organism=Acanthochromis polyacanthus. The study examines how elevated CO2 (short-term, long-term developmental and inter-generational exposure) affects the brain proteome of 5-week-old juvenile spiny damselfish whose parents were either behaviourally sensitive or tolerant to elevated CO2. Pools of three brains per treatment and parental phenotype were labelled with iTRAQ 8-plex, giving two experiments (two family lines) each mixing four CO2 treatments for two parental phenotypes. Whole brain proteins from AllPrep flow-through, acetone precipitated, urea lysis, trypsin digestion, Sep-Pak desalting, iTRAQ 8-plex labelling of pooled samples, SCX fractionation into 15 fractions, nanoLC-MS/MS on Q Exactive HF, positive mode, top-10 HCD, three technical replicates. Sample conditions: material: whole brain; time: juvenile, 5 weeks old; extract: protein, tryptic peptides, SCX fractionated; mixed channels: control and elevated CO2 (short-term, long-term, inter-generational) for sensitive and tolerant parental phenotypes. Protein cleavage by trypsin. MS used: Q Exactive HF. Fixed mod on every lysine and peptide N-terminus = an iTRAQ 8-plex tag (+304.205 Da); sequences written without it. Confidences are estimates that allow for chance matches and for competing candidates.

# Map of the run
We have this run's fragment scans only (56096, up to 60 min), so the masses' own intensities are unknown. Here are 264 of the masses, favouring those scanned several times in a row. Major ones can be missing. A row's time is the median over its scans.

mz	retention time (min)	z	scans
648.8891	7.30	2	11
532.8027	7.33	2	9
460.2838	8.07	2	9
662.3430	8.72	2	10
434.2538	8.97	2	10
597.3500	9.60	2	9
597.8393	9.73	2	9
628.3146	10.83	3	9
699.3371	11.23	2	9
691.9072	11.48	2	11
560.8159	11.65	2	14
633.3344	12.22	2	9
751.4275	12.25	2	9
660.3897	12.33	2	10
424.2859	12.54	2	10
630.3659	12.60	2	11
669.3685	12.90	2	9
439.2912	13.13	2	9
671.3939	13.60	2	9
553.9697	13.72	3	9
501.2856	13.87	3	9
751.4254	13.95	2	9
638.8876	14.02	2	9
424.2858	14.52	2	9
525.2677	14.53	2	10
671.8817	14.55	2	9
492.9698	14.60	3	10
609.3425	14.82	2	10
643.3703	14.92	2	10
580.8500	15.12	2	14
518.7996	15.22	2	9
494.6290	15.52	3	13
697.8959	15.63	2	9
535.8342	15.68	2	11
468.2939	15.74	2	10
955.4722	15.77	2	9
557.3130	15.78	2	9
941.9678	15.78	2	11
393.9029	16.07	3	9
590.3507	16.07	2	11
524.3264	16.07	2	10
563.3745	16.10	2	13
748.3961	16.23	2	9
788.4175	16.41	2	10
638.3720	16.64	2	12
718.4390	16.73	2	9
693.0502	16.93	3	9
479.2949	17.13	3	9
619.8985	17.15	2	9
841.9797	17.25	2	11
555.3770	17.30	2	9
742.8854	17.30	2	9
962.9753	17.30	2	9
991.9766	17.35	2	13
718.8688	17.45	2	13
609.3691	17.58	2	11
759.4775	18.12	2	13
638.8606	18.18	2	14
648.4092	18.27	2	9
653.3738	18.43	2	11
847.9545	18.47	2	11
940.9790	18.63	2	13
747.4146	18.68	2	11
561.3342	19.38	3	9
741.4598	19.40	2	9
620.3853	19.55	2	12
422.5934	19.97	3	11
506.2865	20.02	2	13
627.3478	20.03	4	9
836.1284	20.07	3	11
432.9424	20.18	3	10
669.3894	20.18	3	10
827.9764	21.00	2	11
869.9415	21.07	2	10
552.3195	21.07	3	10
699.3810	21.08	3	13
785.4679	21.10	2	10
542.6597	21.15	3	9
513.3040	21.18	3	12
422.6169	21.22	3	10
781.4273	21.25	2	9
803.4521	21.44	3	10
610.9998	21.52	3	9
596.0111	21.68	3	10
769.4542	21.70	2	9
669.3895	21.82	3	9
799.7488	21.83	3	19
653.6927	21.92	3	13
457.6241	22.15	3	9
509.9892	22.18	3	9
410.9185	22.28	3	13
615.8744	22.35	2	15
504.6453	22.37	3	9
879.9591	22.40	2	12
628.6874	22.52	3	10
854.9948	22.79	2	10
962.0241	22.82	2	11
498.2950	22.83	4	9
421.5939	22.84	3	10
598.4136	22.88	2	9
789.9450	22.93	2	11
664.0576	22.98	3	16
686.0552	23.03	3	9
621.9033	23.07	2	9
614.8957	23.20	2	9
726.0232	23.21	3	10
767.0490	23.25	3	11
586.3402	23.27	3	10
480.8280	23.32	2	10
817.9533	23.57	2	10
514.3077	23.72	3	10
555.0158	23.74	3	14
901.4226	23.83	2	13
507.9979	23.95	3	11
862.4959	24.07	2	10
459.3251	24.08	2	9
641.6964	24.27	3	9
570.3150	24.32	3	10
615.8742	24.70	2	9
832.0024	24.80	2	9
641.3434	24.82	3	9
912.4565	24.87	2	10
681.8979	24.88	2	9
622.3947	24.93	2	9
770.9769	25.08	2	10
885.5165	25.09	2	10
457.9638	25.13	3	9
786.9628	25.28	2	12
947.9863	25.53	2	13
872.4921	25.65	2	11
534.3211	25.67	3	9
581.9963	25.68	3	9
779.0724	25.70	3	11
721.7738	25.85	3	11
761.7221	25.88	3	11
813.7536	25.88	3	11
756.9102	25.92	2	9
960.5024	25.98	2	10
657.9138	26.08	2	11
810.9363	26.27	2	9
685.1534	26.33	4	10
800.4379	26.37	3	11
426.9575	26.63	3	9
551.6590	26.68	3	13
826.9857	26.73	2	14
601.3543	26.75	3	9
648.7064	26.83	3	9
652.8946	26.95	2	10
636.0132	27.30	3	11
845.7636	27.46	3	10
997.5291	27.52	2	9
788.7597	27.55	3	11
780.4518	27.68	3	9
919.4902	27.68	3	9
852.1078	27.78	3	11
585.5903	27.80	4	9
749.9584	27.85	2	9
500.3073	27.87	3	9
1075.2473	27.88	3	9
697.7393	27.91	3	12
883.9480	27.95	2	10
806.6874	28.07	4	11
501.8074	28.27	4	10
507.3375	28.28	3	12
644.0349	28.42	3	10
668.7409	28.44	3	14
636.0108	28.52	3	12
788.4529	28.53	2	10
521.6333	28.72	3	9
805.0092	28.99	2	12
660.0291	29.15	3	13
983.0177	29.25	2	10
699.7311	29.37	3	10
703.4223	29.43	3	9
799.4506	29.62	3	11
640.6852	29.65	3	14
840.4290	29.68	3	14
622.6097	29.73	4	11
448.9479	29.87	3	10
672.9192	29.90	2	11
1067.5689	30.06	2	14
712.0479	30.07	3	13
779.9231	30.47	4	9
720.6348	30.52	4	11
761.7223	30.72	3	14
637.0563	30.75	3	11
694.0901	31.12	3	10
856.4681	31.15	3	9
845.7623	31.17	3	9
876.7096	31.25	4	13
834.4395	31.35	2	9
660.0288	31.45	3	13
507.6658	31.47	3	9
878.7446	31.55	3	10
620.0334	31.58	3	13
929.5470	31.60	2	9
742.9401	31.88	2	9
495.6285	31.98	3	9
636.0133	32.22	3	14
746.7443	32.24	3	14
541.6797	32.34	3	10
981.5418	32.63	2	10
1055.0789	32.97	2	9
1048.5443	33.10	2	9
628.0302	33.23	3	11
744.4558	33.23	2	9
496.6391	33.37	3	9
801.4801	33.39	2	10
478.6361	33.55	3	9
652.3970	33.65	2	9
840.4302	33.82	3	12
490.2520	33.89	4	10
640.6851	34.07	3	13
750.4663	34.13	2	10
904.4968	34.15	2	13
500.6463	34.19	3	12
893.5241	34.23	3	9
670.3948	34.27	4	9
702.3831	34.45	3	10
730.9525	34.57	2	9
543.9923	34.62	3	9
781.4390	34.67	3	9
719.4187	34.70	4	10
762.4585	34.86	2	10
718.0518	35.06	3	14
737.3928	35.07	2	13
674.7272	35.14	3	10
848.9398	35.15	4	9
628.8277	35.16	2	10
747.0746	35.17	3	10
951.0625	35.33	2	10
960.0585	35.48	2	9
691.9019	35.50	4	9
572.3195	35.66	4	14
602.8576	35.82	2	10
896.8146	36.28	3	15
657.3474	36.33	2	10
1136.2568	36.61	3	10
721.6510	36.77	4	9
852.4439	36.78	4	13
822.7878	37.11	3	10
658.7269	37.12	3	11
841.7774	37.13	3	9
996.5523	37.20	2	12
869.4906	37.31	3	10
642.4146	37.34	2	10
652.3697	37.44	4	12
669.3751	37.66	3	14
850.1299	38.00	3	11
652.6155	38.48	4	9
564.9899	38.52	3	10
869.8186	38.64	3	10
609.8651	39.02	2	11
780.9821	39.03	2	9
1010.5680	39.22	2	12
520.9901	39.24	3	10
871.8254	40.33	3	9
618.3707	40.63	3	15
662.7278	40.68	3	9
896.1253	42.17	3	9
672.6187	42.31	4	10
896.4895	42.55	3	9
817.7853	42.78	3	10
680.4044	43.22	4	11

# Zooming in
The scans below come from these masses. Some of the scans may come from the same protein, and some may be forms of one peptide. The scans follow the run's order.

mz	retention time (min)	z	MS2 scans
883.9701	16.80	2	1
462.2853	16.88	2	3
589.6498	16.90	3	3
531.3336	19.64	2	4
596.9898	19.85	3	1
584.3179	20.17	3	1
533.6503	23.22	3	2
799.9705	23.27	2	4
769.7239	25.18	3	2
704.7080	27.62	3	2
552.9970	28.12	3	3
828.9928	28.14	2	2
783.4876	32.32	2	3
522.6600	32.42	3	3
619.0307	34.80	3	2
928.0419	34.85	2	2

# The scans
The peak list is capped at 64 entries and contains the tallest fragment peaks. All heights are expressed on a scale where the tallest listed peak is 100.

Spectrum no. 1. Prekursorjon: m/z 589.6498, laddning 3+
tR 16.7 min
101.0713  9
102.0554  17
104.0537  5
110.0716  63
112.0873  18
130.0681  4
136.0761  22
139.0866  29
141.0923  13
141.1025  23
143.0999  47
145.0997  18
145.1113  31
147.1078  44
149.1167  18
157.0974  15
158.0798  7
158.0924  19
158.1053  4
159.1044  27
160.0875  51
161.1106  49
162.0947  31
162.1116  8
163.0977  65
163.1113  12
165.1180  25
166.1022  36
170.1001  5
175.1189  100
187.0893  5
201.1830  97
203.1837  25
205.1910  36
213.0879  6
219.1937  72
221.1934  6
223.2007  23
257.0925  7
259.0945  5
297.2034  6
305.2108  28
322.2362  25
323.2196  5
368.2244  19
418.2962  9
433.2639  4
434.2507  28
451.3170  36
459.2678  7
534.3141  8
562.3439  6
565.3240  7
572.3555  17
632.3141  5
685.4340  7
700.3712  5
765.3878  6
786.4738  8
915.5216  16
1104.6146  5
Peptide candidates:
- EM[Oxidation]DRETLINVAR, probability 0.99
From: Chaperonin containing TCP1, subunit 6A (zeta 1) (A0A3Q1FPK8)
Interpreted peaks: imm(E) at 102.0554, imm(M) at 104.0537, imm(R-NH3) at 112.0873, y1-NH3+ at 158.0924, y1+ at 175.1189, whole tag at 305.2108, b1+ at 434.2507, y4+ at 459.2678, y5+ at 572.3555, b3-CH4SO+ at 632.3141, y6+ at 685.4340, y7+ at 786.4738, y8+ at 915.5216

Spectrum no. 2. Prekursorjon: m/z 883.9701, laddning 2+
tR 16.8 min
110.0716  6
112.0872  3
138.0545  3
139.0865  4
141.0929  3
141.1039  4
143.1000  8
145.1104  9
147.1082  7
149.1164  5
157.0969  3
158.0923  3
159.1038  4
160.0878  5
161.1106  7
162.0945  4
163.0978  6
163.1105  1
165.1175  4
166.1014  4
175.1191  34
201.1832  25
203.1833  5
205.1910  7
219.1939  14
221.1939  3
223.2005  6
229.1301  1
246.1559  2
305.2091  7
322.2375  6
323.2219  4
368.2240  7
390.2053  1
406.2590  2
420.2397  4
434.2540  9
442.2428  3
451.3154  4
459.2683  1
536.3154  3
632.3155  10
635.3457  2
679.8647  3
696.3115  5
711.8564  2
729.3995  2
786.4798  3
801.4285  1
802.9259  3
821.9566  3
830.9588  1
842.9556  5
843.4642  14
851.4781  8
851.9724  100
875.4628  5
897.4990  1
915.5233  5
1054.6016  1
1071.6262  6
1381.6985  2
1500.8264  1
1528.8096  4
The same neutral mass as scan 1, in a different charge state and at about the same time. Recurring here: that scan's b1+, y1+, y4+, y7+ and y8+.
Peptide candidates:
- EM[Oxidation]DRETLINVAR, probability 0.99
From: Chaperonin containing TCP1, subunit 6A (zeta 1) (A0A3Q1FPK8)
Interpreted peaks: imm(R-NH3) at 112.0872, y1-NH3+ at 158.0923, y1+ at 175.1191, y2-NH3+ at 229.1301, y2+ at 246.1559, whole tag at 305.2091, a1+ at 406.2590, b1+ at 434.2540, y4-NH3+ at 442.2428, y4+ at 459.2683, y9++ at 536.3154, b3-CH4SO+ at 632.3155, b3+ at 696.3115, b9++ at 711.8564, y7+ at 786.4798, precursor-CH4SO++ at 851.9724, precursor-NH3++ at 875.4628, y8+ at 915.5233, y9-NH3+ at 1054.6016, y9+ at 1071.6262

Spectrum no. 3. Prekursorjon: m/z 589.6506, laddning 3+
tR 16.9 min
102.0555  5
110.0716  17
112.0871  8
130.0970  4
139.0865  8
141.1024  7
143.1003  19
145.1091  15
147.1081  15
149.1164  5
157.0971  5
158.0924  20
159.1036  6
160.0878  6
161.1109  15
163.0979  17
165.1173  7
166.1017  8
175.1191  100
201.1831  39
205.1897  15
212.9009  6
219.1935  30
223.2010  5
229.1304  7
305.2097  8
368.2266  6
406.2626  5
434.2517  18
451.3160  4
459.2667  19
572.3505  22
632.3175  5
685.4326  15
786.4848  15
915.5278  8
Same precursor as scan 1 and at about the same time. The peaks in common include that scan's b1+, y1+, y4+, y5+, y6+, y7+ and y8+.
Peptide candidates:
- EM[Oxidation]DRETLINVAR, probability 0.99
From: Chaperonin containing TCP1, subunit 6A (zeta 1) (A0A3Q1FPK8)
Interpreted peaks: imm(E) at 102.0555, imm(R-NH3) at 112.0871, y1-NH3+ at 158.0924, y1+ at 175.1191, y2-NH3+ at 229.1304, whole tag at 305.2097, a1+ at 406.2626, b1+ at 434.2517, y4+ at 459.2667, y5+ at 572.3505, b3-CH4SO+ at 632.3175, y6+ at 685.4326, y7+ at 786.4848, y8+ at 915.5278

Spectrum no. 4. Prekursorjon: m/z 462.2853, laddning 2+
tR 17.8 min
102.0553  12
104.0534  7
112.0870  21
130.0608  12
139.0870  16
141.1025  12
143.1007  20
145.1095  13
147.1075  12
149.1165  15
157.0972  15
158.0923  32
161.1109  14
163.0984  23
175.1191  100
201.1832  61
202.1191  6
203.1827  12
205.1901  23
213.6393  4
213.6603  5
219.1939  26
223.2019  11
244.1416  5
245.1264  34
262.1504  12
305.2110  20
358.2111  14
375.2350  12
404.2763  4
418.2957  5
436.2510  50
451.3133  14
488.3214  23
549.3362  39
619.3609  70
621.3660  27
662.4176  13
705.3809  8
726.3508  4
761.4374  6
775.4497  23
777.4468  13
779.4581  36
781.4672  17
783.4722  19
Peptide candidates: unidentified

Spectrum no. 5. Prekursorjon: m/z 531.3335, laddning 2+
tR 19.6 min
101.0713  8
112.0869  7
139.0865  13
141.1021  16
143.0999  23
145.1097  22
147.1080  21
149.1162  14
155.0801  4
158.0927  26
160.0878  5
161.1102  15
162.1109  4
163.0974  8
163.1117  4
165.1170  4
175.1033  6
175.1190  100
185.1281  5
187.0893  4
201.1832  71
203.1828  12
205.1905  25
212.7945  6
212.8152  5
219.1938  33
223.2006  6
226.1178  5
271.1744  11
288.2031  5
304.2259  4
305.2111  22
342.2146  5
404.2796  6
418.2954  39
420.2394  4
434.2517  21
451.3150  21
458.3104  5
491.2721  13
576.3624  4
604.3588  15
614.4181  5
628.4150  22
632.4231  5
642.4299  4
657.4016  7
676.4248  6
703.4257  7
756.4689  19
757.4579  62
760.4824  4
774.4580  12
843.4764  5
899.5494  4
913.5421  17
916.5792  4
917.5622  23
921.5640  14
Peptide candidates:
- EGIVALR, probability 0.95
From: Chaperonin containing TCP1, subunit 6A (zeta 1) (A0A3Q1FPK8)
Interpreted peaks: imm(R-NH3) at 112.0869, y1-NH3+ at 158.0927, y1+ at 175.1190, y2-NH3+ at 271.1744, y2+ at 288.2031, whole tag at 305.2111, y3-NH3+ at 342.2146, b1+ at 434.2517, y4+ at 458.3104, b2+ at 491.2721, a3+ at 576.3624, b3+ at 604.3588, y6+ at 628.4150, b4+ at 703.4257, b5-H2O+ at 756.4689, b5+ at 774.4580

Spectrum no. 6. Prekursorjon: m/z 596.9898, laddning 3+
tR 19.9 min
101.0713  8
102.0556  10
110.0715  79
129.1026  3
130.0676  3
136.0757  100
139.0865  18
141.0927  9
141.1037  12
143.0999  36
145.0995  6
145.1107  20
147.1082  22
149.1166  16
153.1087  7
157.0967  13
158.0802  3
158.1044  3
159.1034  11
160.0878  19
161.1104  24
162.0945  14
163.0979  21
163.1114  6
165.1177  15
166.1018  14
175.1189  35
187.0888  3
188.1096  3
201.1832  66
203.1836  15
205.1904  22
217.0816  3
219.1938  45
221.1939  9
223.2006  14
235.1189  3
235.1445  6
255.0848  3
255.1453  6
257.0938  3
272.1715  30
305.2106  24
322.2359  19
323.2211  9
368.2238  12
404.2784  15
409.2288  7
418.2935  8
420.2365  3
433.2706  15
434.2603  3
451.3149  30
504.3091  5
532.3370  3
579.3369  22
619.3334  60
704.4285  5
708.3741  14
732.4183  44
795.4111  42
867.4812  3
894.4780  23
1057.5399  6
Peptide candidates:
- QADLYVSEGLHPR, probability 0.99
From: Chaperonin containing TCP1, subunit 6A (zeta 1) (A0A3Q1FPK8)
Interpreted peaks: imm(Q) at 101.0713, imm(E) at 102.0556, imm(H) at 110.0715, imm(Y) at 136.0757, y1+ at 175.1189, int SE at 217.0816, int HP at 235.1189, y2-NH3+ at 255.1453, y2+ at 272.1715, whole tag at 305.2106, y3+ at 409.2288, b1+ at 433.2706, b2+ at 504.3091, y5+ at 579.3369, b3+ at 619.3334, a4+ at 704.4285, y6+ at 708.3741, b4+ at 732.4183, y7+ at 795.4111, y8+ at 894.4780, y9+ at 1057.5399

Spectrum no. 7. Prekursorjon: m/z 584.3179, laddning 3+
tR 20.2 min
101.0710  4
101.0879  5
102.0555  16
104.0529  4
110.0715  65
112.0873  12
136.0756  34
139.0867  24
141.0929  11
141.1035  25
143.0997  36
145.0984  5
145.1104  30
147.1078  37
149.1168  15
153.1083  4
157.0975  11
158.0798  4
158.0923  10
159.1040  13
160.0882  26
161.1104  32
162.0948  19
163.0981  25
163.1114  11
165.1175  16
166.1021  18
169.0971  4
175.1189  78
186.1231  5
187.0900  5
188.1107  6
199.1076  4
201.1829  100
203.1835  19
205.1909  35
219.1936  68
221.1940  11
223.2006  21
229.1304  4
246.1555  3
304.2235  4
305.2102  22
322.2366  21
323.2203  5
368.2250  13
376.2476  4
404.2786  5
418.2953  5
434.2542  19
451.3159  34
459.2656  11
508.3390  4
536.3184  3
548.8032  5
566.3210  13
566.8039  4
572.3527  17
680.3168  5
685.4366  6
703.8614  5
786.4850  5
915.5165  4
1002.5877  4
Relative to scan 2, this peptide measures about 15.99 Da lighter. Shared peaks include that scan's b1+, y1+, y2+, y4+, y7+, y8+ and y9++. Moved by the same mass, divided by the ion's charge: that scan's b3+ to 680.3168, b9++ to 703.8614.
Peptide candidates:
- EMDRETLINVAR, probability 0.99
From: Chaperonin containing TCP1, subunit 6A (zeta 1) (A0A3Q1FPK8)
Interpreted peaks: imm(E) at 102.0555, imm(M) at 104.0529, imm(R-NH3) at 112.0873, y1-NH3+ at 158.0923, y1+ at 175.1189, y2-NH3+ at 229.1304, y2+ at 246.1555, whole tag at 305.2102, b1+ at 434.2542, y4+ at 459.2656, y9++ at 536.3184, y5+ at 572.3527, b3+ at 680.3168, y6+ at 685.4366, b9++ at 703.8614, y7+ at 786.4850, y8+ at 915.5165

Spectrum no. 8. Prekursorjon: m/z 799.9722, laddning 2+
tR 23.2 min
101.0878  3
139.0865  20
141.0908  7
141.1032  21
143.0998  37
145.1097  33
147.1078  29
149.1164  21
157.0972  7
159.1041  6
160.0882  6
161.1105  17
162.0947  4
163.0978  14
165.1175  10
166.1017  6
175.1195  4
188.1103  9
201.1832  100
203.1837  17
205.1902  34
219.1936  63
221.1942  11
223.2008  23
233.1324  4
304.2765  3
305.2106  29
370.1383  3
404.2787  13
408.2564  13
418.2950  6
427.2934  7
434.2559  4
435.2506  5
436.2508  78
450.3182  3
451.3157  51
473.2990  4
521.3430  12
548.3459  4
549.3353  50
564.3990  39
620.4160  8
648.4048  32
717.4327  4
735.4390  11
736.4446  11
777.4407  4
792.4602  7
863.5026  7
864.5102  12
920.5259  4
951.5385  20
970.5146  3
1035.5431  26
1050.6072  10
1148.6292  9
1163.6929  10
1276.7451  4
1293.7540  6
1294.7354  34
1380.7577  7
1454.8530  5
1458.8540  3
Peptide candidates:
- MLVSGAGDIK, probability 0.99
From: Chaperonin containing TCP1, subunit 6A (zeta 1) (A0A3Q1FPK8)
Interpreted peaks: whole tag at 305.2106, a1+ at 408.2564, b1+ at 436.2508, y1+ at 451.3157, a2+ at 521.3430, b2+ at 549.3353, y2+ at 564.3990, a3+ at 620.4160, b3+ at 648.4048, b4-H2O+ at 717.4327, b4+ at 735.4390, y4+ at 736.4446, b5+ at 792.4602, b6+ at 863.5026, y6+ at 864.5102, b7+ at 920.5259, y7+ at 951.5385, b8+ at 1035.5431, y8+ at 1050.6072, b9+ at 1148.6292, y9+ at 1163.6929

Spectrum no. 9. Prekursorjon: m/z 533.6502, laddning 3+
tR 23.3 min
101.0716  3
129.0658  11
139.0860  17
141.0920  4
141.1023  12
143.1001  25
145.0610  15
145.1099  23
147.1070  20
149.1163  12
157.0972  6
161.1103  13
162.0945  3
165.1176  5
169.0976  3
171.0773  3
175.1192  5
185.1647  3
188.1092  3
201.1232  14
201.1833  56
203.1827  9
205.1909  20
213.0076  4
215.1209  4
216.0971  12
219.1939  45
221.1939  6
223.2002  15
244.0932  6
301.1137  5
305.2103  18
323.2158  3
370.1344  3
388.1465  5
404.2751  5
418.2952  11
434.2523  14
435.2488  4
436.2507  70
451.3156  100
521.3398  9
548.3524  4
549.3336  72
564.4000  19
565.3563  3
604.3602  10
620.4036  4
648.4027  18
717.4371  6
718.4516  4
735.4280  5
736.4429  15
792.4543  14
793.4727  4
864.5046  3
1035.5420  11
Same neutral mass as scan 8, at another charge and at about the same time. Recurring here: that scan's b3+, b4+, b5+, b8+, y1+, y2+, y4+ and y6+.
Peptide candidates:
- MLVSGAGDIK, probability 0.99
From: Chaperonin containing TCP1, subunit 6A (zeta 1) (A0A3Q1FPK8)
Interpreted peaks: int GA-CO at 101.0716, int GA at 129.0658, int SG at 145.0610, int SGA at 216.0971, int AGD at 244.0932, int GAGD at 301.1137, whole tag at 305.2103, b1+ at 436.2507, y1+ at 451.3156, a2+ at 521.3398, b2+ at 549.3336, y2+ at 564.4000, a3+ at 620.4036, b3+ at 648.4027, b4+ at 735.4280, y4+ at 736.4429, b5+ at 792.4543, y6+ at 864.5046, b8+ at 1035.5420

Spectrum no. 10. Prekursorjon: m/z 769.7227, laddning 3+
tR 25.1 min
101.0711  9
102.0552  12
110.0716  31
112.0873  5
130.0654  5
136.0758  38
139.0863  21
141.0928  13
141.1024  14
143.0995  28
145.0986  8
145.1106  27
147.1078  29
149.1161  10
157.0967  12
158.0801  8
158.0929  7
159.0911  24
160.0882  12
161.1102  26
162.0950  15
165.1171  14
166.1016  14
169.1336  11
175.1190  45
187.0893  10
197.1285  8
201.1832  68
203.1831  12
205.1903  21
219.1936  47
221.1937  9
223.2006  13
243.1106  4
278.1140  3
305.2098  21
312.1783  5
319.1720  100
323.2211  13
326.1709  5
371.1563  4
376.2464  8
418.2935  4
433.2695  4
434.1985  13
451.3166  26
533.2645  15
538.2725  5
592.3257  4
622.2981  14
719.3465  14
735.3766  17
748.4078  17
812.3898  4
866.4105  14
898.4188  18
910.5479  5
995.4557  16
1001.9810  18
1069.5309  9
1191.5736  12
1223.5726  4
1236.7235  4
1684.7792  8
Peptide candidates:
- PTSRPGSEPVEFWVDGSR, probability 0.90
From: Calcium/calmodulin-dependent protein kinase type IV (A0A3Q1GEX5)
Interpreted peaks: imm(E) at 102.0552, imm(R-NH3) at 112.0873, y1-NH3+ at 158.0929, imm(W) at 159.0911, y3++ at 160.0882, y1+ at 175.1190, whole tag at 305.2098, y3+ at 319.1720, int EPV at 326.1709, int PGSE at 371.1563, y4+ at 434.1985, y5+ at 533.2645, y6+ at 719.3465, y7+ at 866.4105, y8+ at 995.4557, y10+ at 1191.5736

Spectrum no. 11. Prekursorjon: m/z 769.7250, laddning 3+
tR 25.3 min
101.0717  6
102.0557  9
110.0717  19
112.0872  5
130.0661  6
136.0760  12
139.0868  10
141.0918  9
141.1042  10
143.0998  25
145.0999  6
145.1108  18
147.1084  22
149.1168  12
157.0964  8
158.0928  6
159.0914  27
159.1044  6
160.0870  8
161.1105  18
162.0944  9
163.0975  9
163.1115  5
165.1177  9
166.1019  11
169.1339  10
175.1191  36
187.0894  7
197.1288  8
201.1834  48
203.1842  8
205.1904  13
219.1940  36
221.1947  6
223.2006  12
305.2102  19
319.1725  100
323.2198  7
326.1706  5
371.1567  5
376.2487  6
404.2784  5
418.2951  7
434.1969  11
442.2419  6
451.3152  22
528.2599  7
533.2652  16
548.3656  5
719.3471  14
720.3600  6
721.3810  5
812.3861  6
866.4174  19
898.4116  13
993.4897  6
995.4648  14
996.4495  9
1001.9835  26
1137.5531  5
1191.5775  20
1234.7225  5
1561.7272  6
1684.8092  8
The same precursor as scan 10 and at about the same time. Shared peaks include that scan's y3+, y3++, y4+, y5+, y6+, y7+, y8+ and y10+.
Peptide candidates:
- PTSRPGSEPVEFWVDGSR, probability 0.99
From: Calcium/calmodulin-dependent protein kinase type IV (A0A3Q1GEX5)
Interpreted peaks: imm(E) at 102.0557, imm(R-NH3) at 112.0872, y1-NH3+ at 158.0928, imm(W) at 159.0914, y3++ at 160.0870, y1+ at 175.1191, whole tag at 305.2102, y3+ at 319.1725, int EPV at 326.1706, int PGSE at 371.1567, y4+ at 434.1969, int TSRP at 442.2419, y5+ at 533.2652, y6+ at 719.3471, b11++ at 721.3810, y7+ at 866.4174, y8+ at 995.4648, y10+ at 1191.5775, y14+ at 1561.7272

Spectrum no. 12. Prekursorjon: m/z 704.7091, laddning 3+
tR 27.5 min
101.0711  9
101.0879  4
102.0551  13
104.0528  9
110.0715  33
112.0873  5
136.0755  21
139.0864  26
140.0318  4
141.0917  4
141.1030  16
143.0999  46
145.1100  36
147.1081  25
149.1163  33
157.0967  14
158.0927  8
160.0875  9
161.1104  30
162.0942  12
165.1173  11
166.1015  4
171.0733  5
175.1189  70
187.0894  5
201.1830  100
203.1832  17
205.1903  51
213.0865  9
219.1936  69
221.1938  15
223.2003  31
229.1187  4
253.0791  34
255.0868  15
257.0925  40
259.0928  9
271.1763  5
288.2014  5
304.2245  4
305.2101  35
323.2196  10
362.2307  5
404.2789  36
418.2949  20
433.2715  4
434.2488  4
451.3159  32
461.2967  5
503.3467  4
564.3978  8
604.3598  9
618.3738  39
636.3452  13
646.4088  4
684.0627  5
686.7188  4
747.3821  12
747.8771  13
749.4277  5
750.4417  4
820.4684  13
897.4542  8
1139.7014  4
Peptide candidates: unassigned

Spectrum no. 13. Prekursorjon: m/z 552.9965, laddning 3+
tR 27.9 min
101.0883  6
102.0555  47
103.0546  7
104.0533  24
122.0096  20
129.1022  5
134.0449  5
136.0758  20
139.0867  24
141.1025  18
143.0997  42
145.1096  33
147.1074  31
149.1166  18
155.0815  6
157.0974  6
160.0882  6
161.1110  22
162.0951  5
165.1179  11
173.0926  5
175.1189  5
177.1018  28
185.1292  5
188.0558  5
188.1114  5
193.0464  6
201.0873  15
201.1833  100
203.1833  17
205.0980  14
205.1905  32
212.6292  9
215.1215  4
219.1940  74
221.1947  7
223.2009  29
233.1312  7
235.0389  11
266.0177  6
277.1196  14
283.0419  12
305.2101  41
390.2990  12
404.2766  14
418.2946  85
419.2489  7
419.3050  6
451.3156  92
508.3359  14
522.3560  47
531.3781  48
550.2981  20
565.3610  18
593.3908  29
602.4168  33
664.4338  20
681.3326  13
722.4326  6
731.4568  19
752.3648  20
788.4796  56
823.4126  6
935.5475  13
Peptide candidates:
- IIAEGFEAAK, probability 0.99
From: Chaperonin containing TCP1, subunit 6A (zeta 1) (A0A3Q1FPK8)
Interpreted peaks: imm(E) at 102.0555, whole tag at 305.2101, a1+ at 390.2990, b1+ at 418.2946, y1+ at 451.3156, y2+ at 522.3560, b2+ at 531.3781, y3+ at 593.3908, b3+ at 602.4168, y4+ at 722.4326, b4+ at 731.4568, b5+ at 788.4796, b6+ at 935.5475

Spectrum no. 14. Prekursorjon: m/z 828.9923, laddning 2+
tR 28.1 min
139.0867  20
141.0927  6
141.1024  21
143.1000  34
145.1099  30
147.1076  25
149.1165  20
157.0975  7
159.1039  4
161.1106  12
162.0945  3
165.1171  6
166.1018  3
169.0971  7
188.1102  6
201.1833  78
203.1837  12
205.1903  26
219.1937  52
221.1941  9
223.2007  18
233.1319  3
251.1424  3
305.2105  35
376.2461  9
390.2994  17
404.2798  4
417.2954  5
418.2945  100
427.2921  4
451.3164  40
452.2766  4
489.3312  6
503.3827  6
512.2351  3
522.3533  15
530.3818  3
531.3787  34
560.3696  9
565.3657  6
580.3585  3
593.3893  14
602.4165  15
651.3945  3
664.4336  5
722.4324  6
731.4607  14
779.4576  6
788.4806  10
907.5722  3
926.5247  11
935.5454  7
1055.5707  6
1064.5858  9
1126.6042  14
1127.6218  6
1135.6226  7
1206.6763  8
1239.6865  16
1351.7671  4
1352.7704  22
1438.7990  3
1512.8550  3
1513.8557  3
The same neutral mass as scan 13, in a different charge state and at about the same time. Shared peaks include that scan's b3+, b4+, b5+, b6+, y1+, y2+, y3+ and y4+.
Peptide candidates:
- IIAEGFEAAK, probability 0.99
From: Chaperonin containing TCP1, subunit 6A (zeta 1) (A0A3Q1FPK8)
Interpreted peaks: whole tag at 305.2105, a1+ at 390.2994, b1+ at 418.2945, y1+ at 451.3164, a2+ at 503.3827, y2+ at 522.3533, b2+ at 531.3787, y3+ at 593.3893, b3+ at 602.4165, y4+ at 722.4324, b4+ at 731.4607, b5+ at 788.4806, y6+ at 926.5247, b6+ at 935.5454, y7+ at 1055.5707, b7+ at 1064.5858, y8+ at 1126.6042, b8+ at 1135.6226, b9+ at 1206.6763, y9+ at 1239.6865

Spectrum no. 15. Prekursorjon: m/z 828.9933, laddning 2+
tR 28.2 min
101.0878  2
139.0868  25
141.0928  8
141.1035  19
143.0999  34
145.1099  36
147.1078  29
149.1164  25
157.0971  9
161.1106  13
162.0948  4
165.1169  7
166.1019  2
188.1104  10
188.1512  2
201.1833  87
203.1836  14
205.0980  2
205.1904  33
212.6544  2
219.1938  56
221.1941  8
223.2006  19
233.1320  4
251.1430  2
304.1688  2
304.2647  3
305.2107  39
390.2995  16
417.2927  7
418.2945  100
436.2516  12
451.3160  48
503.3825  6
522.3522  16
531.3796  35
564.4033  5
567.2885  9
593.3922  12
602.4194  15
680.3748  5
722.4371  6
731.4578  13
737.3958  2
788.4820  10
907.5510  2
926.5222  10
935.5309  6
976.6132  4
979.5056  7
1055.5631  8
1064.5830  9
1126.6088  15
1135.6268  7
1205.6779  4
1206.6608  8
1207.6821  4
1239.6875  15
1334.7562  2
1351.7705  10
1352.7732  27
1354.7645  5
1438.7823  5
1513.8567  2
Same precursor as scan 14 and at about the same time. The peaks in common include scan 14's y1+, y2+, y3+, y4+, y6+, y7+, y8+ and y9+.
Peptide candidates:
- IIAEGFEAAK, probability 0.99
From: Chaperonin containing TCP1, subunit 6A (zeta 1) (A0A3Q1FPK8)
Interpreted peaks: whole tag at 305.2107, a1+ at 390.2995, b1+ at 418.2945, y1+ at 451.3160, a2+ at 503.3825, y2+ at 522.3522, b2+ at 531.3796, y3+ at 593.3922, b3+ at 602.4194, y4+ at 722.4371, b4+ at 731.4578, b5+ at 788.4820, y6+ at 926.5222, y7+ at 1055.5631, b7+ at 1064.5830, y8+ at 1126.6088, b8+ at 1135.6268, b9+ at 1206.6608, y9+ at 1239.6875

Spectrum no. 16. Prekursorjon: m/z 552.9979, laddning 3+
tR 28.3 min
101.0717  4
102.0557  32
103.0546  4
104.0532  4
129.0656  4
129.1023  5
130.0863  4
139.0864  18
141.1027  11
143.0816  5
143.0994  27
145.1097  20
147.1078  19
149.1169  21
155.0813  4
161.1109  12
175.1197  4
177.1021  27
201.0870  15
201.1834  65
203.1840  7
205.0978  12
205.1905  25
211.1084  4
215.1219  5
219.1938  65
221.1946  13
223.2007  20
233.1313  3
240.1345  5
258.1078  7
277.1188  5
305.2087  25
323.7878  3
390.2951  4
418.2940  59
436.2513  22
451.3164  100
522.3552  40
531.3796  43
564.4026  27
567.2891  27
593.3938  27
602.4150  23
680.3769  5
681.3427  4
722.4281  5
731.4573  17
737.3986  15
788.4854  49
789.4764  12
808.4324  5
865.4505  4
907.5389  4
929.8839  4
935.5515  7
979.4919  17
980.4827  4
Same neutral mass as scan 15, at another charge and at about the same time. Shared peaks include that scan's b2+, b3+, b4+, b5+, y1+, y2+, y3+ and y4+.
Peptide candidates:
- IIAEGFEAAK, probability 0.99
From: Chaperonin containing TCP1, subunit 6A (zeta 1) (A0A3Q1FPK8)
Interpreted peaks: imm(E) at 102.0557, int AEG at 258.1078, a1+ at 390.2951, b1+ at 418.2940, y1+ at 451.3164, y2+ at 522.3552, b2+ at 531.3796, y3+ at 593.3938, b3+ at 602.4150, y4+ at 722.4281, b4+ at 731.4573, b5+ at 788.4854, b6+ at 935.5515

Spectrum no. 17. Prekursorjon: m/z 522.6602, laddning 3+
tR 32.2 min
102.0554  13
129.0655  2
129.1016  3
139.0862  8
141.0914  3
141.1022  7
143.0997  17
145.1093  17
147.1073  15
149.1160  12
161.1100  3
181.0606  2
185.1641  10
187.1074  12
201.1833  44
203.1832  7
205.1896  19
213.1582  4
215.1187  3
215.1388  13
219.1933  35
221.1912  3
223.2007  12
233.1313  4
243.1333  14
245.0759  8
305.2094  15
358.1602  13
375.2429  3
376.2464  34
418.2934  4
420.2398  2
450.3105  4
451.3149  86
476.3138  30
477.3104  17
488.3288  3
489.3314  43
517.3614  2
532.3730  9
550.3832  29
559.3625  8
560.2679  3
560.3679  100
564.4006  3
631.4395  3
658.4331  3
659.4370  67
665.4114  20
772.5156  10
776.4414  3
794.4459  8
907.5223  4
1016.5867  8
Peptide candidates:
- ALAVLEDVK, probability 0.99
From: Chaperonin containing TCP1, subunit 6A (zeta 1) (A0A3Q1FPK8)
Interpreted peaks: imm(E) at 102.0554, int VL-CO at 185.1641, int VL at 213.1582, int LE-CO at 215.1388, int LE at 243.1333, int ED at 245.0759, whole tag at 305.2094, int LED at 358.1602, b1+ at 376.2464, y1+ at 451.3149, b2+ at 489.3314, a3+ at 532.3730, y2+ at 550.3832, b3+ at 560.3679, a4+ at 631.4395, b4+ at 659.4370, y3+ at 665.4114, b5+ at 772.5156, y4-H2O+ at 776.4414, y4+ at 794.4459, y5+ at 907.5223, b7+ at 1016.5867

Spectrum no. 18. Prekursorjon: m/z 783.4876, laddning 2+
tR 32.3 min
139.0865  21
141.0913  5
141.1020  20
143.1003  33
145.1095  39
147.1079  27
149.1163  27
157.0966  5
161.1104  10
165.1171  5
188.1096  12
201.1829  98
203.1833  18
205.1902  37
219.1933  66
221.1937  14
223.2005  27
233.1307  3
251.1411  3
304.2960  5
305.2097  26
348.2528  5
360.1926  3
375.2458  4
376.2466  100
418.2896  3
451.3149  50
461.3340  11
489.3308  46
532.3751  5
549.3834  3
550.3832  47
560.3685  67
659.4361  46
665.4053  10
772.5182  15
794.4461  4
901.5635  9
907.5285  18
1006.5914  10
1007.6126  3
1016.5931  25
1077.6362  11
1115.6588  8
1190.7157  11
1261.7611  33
The same neutral mass as scan 17, in a different charge state and at about the same time. Shared peaks include that scan's b4+, b5+, b7+, y1+, y2+, y3+, y4+ and y5+.
Peptide candidates:
- ALAVLEDVK, probability 0.99
From: Chaperonin containing TCP1, subunit 6A (zeta 1) (A0A3Q1FPK8)
Interpreted peaks: whole tag at 305.2097, a1+ at 348.2528, b1+ at 376.2466, y1+ at 451.3149, a2+ at 461.3340, b2+ at 489.3308, a3+ at 532.3751, y2+ at 550.3832, b3+ at 560.3685, b4+ at 659.4361, y3+ at 665.4053, b5+ at 772.5182, y4+ at 794.4461, b6+ at 901.5635, y5+ at 907.5285, y6+ at 1006.5914, b7+ at 1016.5931, y7+ at 1077.6362, b8+ at 1115.6588, y8+ at 1190.7157

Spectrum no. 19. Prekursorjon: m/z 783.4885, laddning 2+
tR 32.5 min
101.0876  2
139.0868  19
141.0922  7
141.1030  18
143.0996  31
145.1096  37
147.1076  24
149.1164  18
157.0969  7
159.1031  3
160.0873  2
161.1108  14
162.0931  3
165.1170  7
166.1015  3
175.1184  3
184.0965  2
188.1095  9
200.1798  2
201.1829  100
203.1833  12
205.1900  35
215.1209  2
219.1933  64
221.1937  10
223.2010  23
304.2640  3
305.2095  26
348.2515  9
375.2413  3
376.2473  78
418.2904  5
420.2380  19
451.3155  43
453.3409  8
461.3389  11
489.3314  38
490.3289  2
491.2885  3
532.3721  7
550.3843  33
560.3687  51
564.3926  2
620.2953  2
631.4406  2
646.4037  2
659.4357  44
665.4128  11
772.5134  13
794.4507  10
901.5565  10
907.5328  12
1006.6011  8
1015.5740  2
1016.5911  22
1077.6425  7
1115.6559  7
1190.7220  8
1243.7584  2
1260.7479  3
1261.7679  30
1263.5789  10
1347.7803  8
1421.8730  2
The same precursor as scan 18 and at about the same time. Recurring here: that scan's y1+, y2+, y3+, y4+, y5+, y6+, y7+ and y8+.
Peptide candidates:
- ALAVLEDVK, probability 0.99
From: Chaperonin containing TCP1, subunit 6A (zeta 1) (A0A3Q1FPK8)
Interpreted peaks: whole tag at 305.2095, a1+ at 348.2515, b1+ at 376.2473, y1+ at 451.3155, a2+ at 461.3389, b2+ at 489.3314, a3+ at 532.3721, y2+ at 550.3843, b3+ at 560.3687, a4+ at 631.4406, b4+ at 659.4357, y3+ at 665.4128, b5+ at 772.5134, y4+ at 794.4507, b6+ at 901.5565, y5+ at 907.5328, y6+ at 1006.6011, b7+ at 1016.5911, y7+ at 1077.6425, b8+ at 1115.6559, y8+ at 1190.7220

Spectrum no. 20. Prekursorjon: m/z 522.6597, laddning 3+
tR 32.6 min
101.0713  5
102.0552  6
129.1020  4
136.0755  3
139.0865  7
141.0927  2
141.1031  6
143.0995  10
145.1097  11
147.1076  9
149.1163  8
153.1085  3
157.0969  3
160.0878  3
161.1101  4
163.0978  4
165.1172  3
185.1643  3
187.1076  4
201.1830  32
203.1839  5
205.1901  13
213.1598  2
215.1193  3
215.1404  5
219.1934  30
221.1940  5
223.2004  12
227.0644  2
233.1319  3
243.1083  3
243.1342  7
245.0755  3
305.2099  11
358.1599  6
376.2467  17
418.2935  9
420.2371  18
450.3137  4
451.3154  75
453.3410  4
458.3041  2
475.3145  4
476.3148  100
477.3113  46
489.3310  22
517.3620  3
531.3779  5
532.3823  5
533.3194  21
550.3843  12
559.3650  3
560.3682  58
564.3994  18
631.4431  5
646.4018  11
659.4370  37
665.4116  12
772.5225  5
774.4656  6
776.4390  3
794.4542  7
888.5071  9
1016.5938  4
The same precursor as scan 17 and at about the same time. Shared peaks include that scan's b3+, b4+, b5+, b7+, y1+, y2+, y3+ and y4+.
Peptide candidates:
- ALAVLEDVK, probability 0.99
From: Chaperonin containing TCP1, subunit 6A (zeta 1) (A0A3Q1FPK8)
Interpreted peaks: imm(E) at 102.0552, whole tag at 305.2099, int LED at 358.1599, b1+ at 376.2467, y1+ at 451.3154, b2+ at 489.3310, y2+ at 550.3843, b3+ at 560.3682, a4+ at 631.4431, b4+ at 659.4370, y3+ at 665.4116, b5+ at 772.5225, y4-H2O+ at 776.4390, y4+ at 794.4542, b7+ at 1016.5938

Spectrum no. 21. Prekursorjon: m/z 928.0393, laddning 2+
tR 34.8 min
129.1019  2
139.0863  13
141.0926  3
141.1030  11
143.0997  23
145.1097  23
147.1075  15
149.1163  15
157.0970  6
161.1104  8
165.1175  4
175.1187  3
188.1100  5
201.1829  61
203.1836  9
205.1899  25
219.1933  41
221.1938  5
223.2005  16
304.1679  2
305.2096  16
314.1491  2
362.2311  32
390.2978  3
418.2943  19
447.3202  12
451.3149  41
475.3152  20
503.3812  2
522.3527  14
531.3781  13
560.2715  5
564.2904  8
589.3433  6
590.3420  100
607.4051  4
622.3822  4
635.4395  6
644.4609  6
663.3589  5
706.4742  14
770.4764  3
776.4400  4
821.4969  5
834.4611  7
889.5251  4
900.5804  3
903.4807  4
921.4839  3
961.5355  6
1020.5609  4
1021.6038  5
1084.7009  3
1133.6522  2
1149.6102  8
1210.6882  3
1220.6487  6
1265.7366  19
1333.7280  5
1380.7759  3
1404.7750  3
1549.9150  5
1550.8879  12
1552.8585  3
Peptide candidates:
- GIDPFSLDALAK, probability 0.99
From: Chaperonin containing TCP1, subunit 6A (zeta 1) (A0A3Q1FPK8)
Interpreted peaks: whole tag at 305.2096, b1+ at 362.2311, a2+ at 447.3202, y1+ at 451.3149, b2+ at 475.3152, y2+ at 522.3527, int PFSLD at 560.2715, b3+ at 590.3420, y3+ at 635.4395, y4+ at 706.4742, y5+ at 821.4969, b5+ at 834.4611, b6-H2O+ at 903.4807, b6+ at 921.4839, y7+ at 1021.6038, b8+ at 1149.6102, b9+ at 1220.6487, y9+ at 1265.7366, b10+ at 1333.7280, y10+ at 1380.7759, b11+ at 1404.7750
Apparently also in the isolation window: GSDVIIMLVGNK (2+, m/z 927.55): b3+ at 564.2904, y3+ at 622.3822, b4+ at 663.3589, b5+ at 776.4400, b6+ at 889.5251, b7+ at 1020.5609, b8+ at 1133.6522

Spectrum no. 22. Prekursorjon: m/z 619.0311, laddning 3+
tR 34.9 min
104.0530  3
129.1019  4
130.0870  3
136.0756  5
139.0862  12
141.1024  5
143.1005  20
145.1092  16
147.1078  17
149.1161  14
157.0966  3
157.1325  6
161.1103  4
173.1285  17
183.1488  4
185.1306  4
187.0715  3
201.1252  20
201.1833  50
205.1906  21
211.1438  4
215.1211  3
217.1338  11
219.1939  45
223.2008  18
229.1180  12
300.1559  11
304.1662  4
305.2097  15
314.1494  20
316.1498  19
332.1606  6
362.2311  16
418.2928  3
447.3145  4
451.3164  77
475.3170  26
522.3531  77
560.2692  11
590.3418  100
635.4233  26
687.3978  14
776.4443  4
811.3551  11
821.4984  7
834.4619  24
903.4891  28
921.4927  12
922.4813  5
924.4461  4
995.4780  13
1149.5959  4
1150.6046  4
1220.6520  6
Same neutral mass as scan 21, at another charge and at about the same time. Recurring here: scan 21's b2+, b3+, b5+, b6+, b8+, y1+, y2+ and y5+.
Peptide candidates:
- GIDPFSLDALAK, probability 0.99
From: Chaperonin containing TCP1, subunit 6A (zeta 1) (A0A3Q1FPK8)
Interpreted peaks: int DA at 187.0715, int ID at 229.1180, int LDA at 300.1559, whole tag at 305.2097, int PFS-H2O at 314.1494, int SLD at 316.1498, int PFS at 332.1606, b1+ at 362.2311, y1+ at 451.3164, b2+ at 475.3170, y2+ at 522.3531, int PFSLD at 560.2692, b3+ at 590.3418, b4+ at 687.3978, y5+ at 821.4984, b5+ at 834.4619, b6-H2O+ at 903.4891, b6+ at 921.4927, b8+ at 1149.5959, b8+ 13C at 1150.6046

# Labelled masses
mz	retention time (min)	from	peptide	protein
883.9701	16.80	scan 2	EM[Oxidation]DRETLINVAR	Chaperonin containing TCP1, subunit 6A (zeta 1) (A0A3Q1FPK8)
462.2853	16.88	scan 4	no label	-
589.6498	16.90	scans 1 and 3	EM[Oxidation]DRETLINVAR	Chaperonin containing TCP1, subunit 6A (zeta 1) (A0A3Q1FPK8)
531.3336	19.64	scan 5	EGIVALR	Chaperonin containing TCP1, subunit 6A (zeta 1) (A0A3Q1FPK8)
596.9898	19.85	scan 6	QADLYVSEGLHPR	Chaperonin containing TCP1, subunit 6A (zeta 1) (A0A3Q1FPK8)
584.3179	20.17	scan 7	EMDRETLINVAR	Chaperonin containing TCP1, subunit 6A (zeta 1) (A0A3Q1FPK8)
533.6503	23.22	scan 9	MLVSGAGDIK	Chaperonin containing TCP1, subunit 6A (zeta 1) (A0A3Q1FPK8)
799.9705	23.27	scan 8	MLVSGAGDIK	Chaperonin containing TCP1, subunit 6A (zeta 1) (A0A3Q1FPK8)
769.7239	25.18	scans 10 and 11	PTSRPGSEPVEFWVDGSR	Calcium/calmodulin-dependent protein kinase type IV (A0A3Q1GEX5)
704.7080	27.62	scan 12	no label	-
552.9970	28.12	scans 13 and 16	IIAEGFEAAK	Chaperonin containing TCP1, subunit 6A (zeta 1) (A0A3Q1FPK8)
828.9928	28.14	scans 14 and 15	IIAEGFEAAK	Chaperonin containing TCP1, subunit 6A (zeta 1) (A0A3Q1FPK8)
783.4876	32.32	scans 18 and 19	ALAVLEDVK	Chaperonin containing TCP1, subunit 6A (zeta 1) (A0A3Q1FPK8)
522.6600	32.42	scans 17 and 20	ALAVLEDVK	Chaperonin containing TCP1, subunit 6A (zeta 1) (A0A3Q1FPK8)
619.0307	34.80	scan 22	GIDPFSLDALAK	Chaperonin containing TCP1, subunit 6A (zeta 1) (A0A3Q1FPK8)
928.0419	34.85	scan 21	GIDPFSLDALAK	Chaperonin containing TCP1, subunit 6A (zeta 1) (A0A3Q1FPK8)

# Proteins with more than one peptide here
- Scans 1, 2, 3, 5, 6, 7, 8, 9, 13, 14, 15, 16, 17, 18, 19, 20, 21 and 22: 7 peptides of Chaperonin containing TCP1, subunit 6A (zeta 1) (A0A3Q1FPK8). These scans cover residues 46-55, 105-127, 130-138, 142-153 and 296-314 of its 531 residues.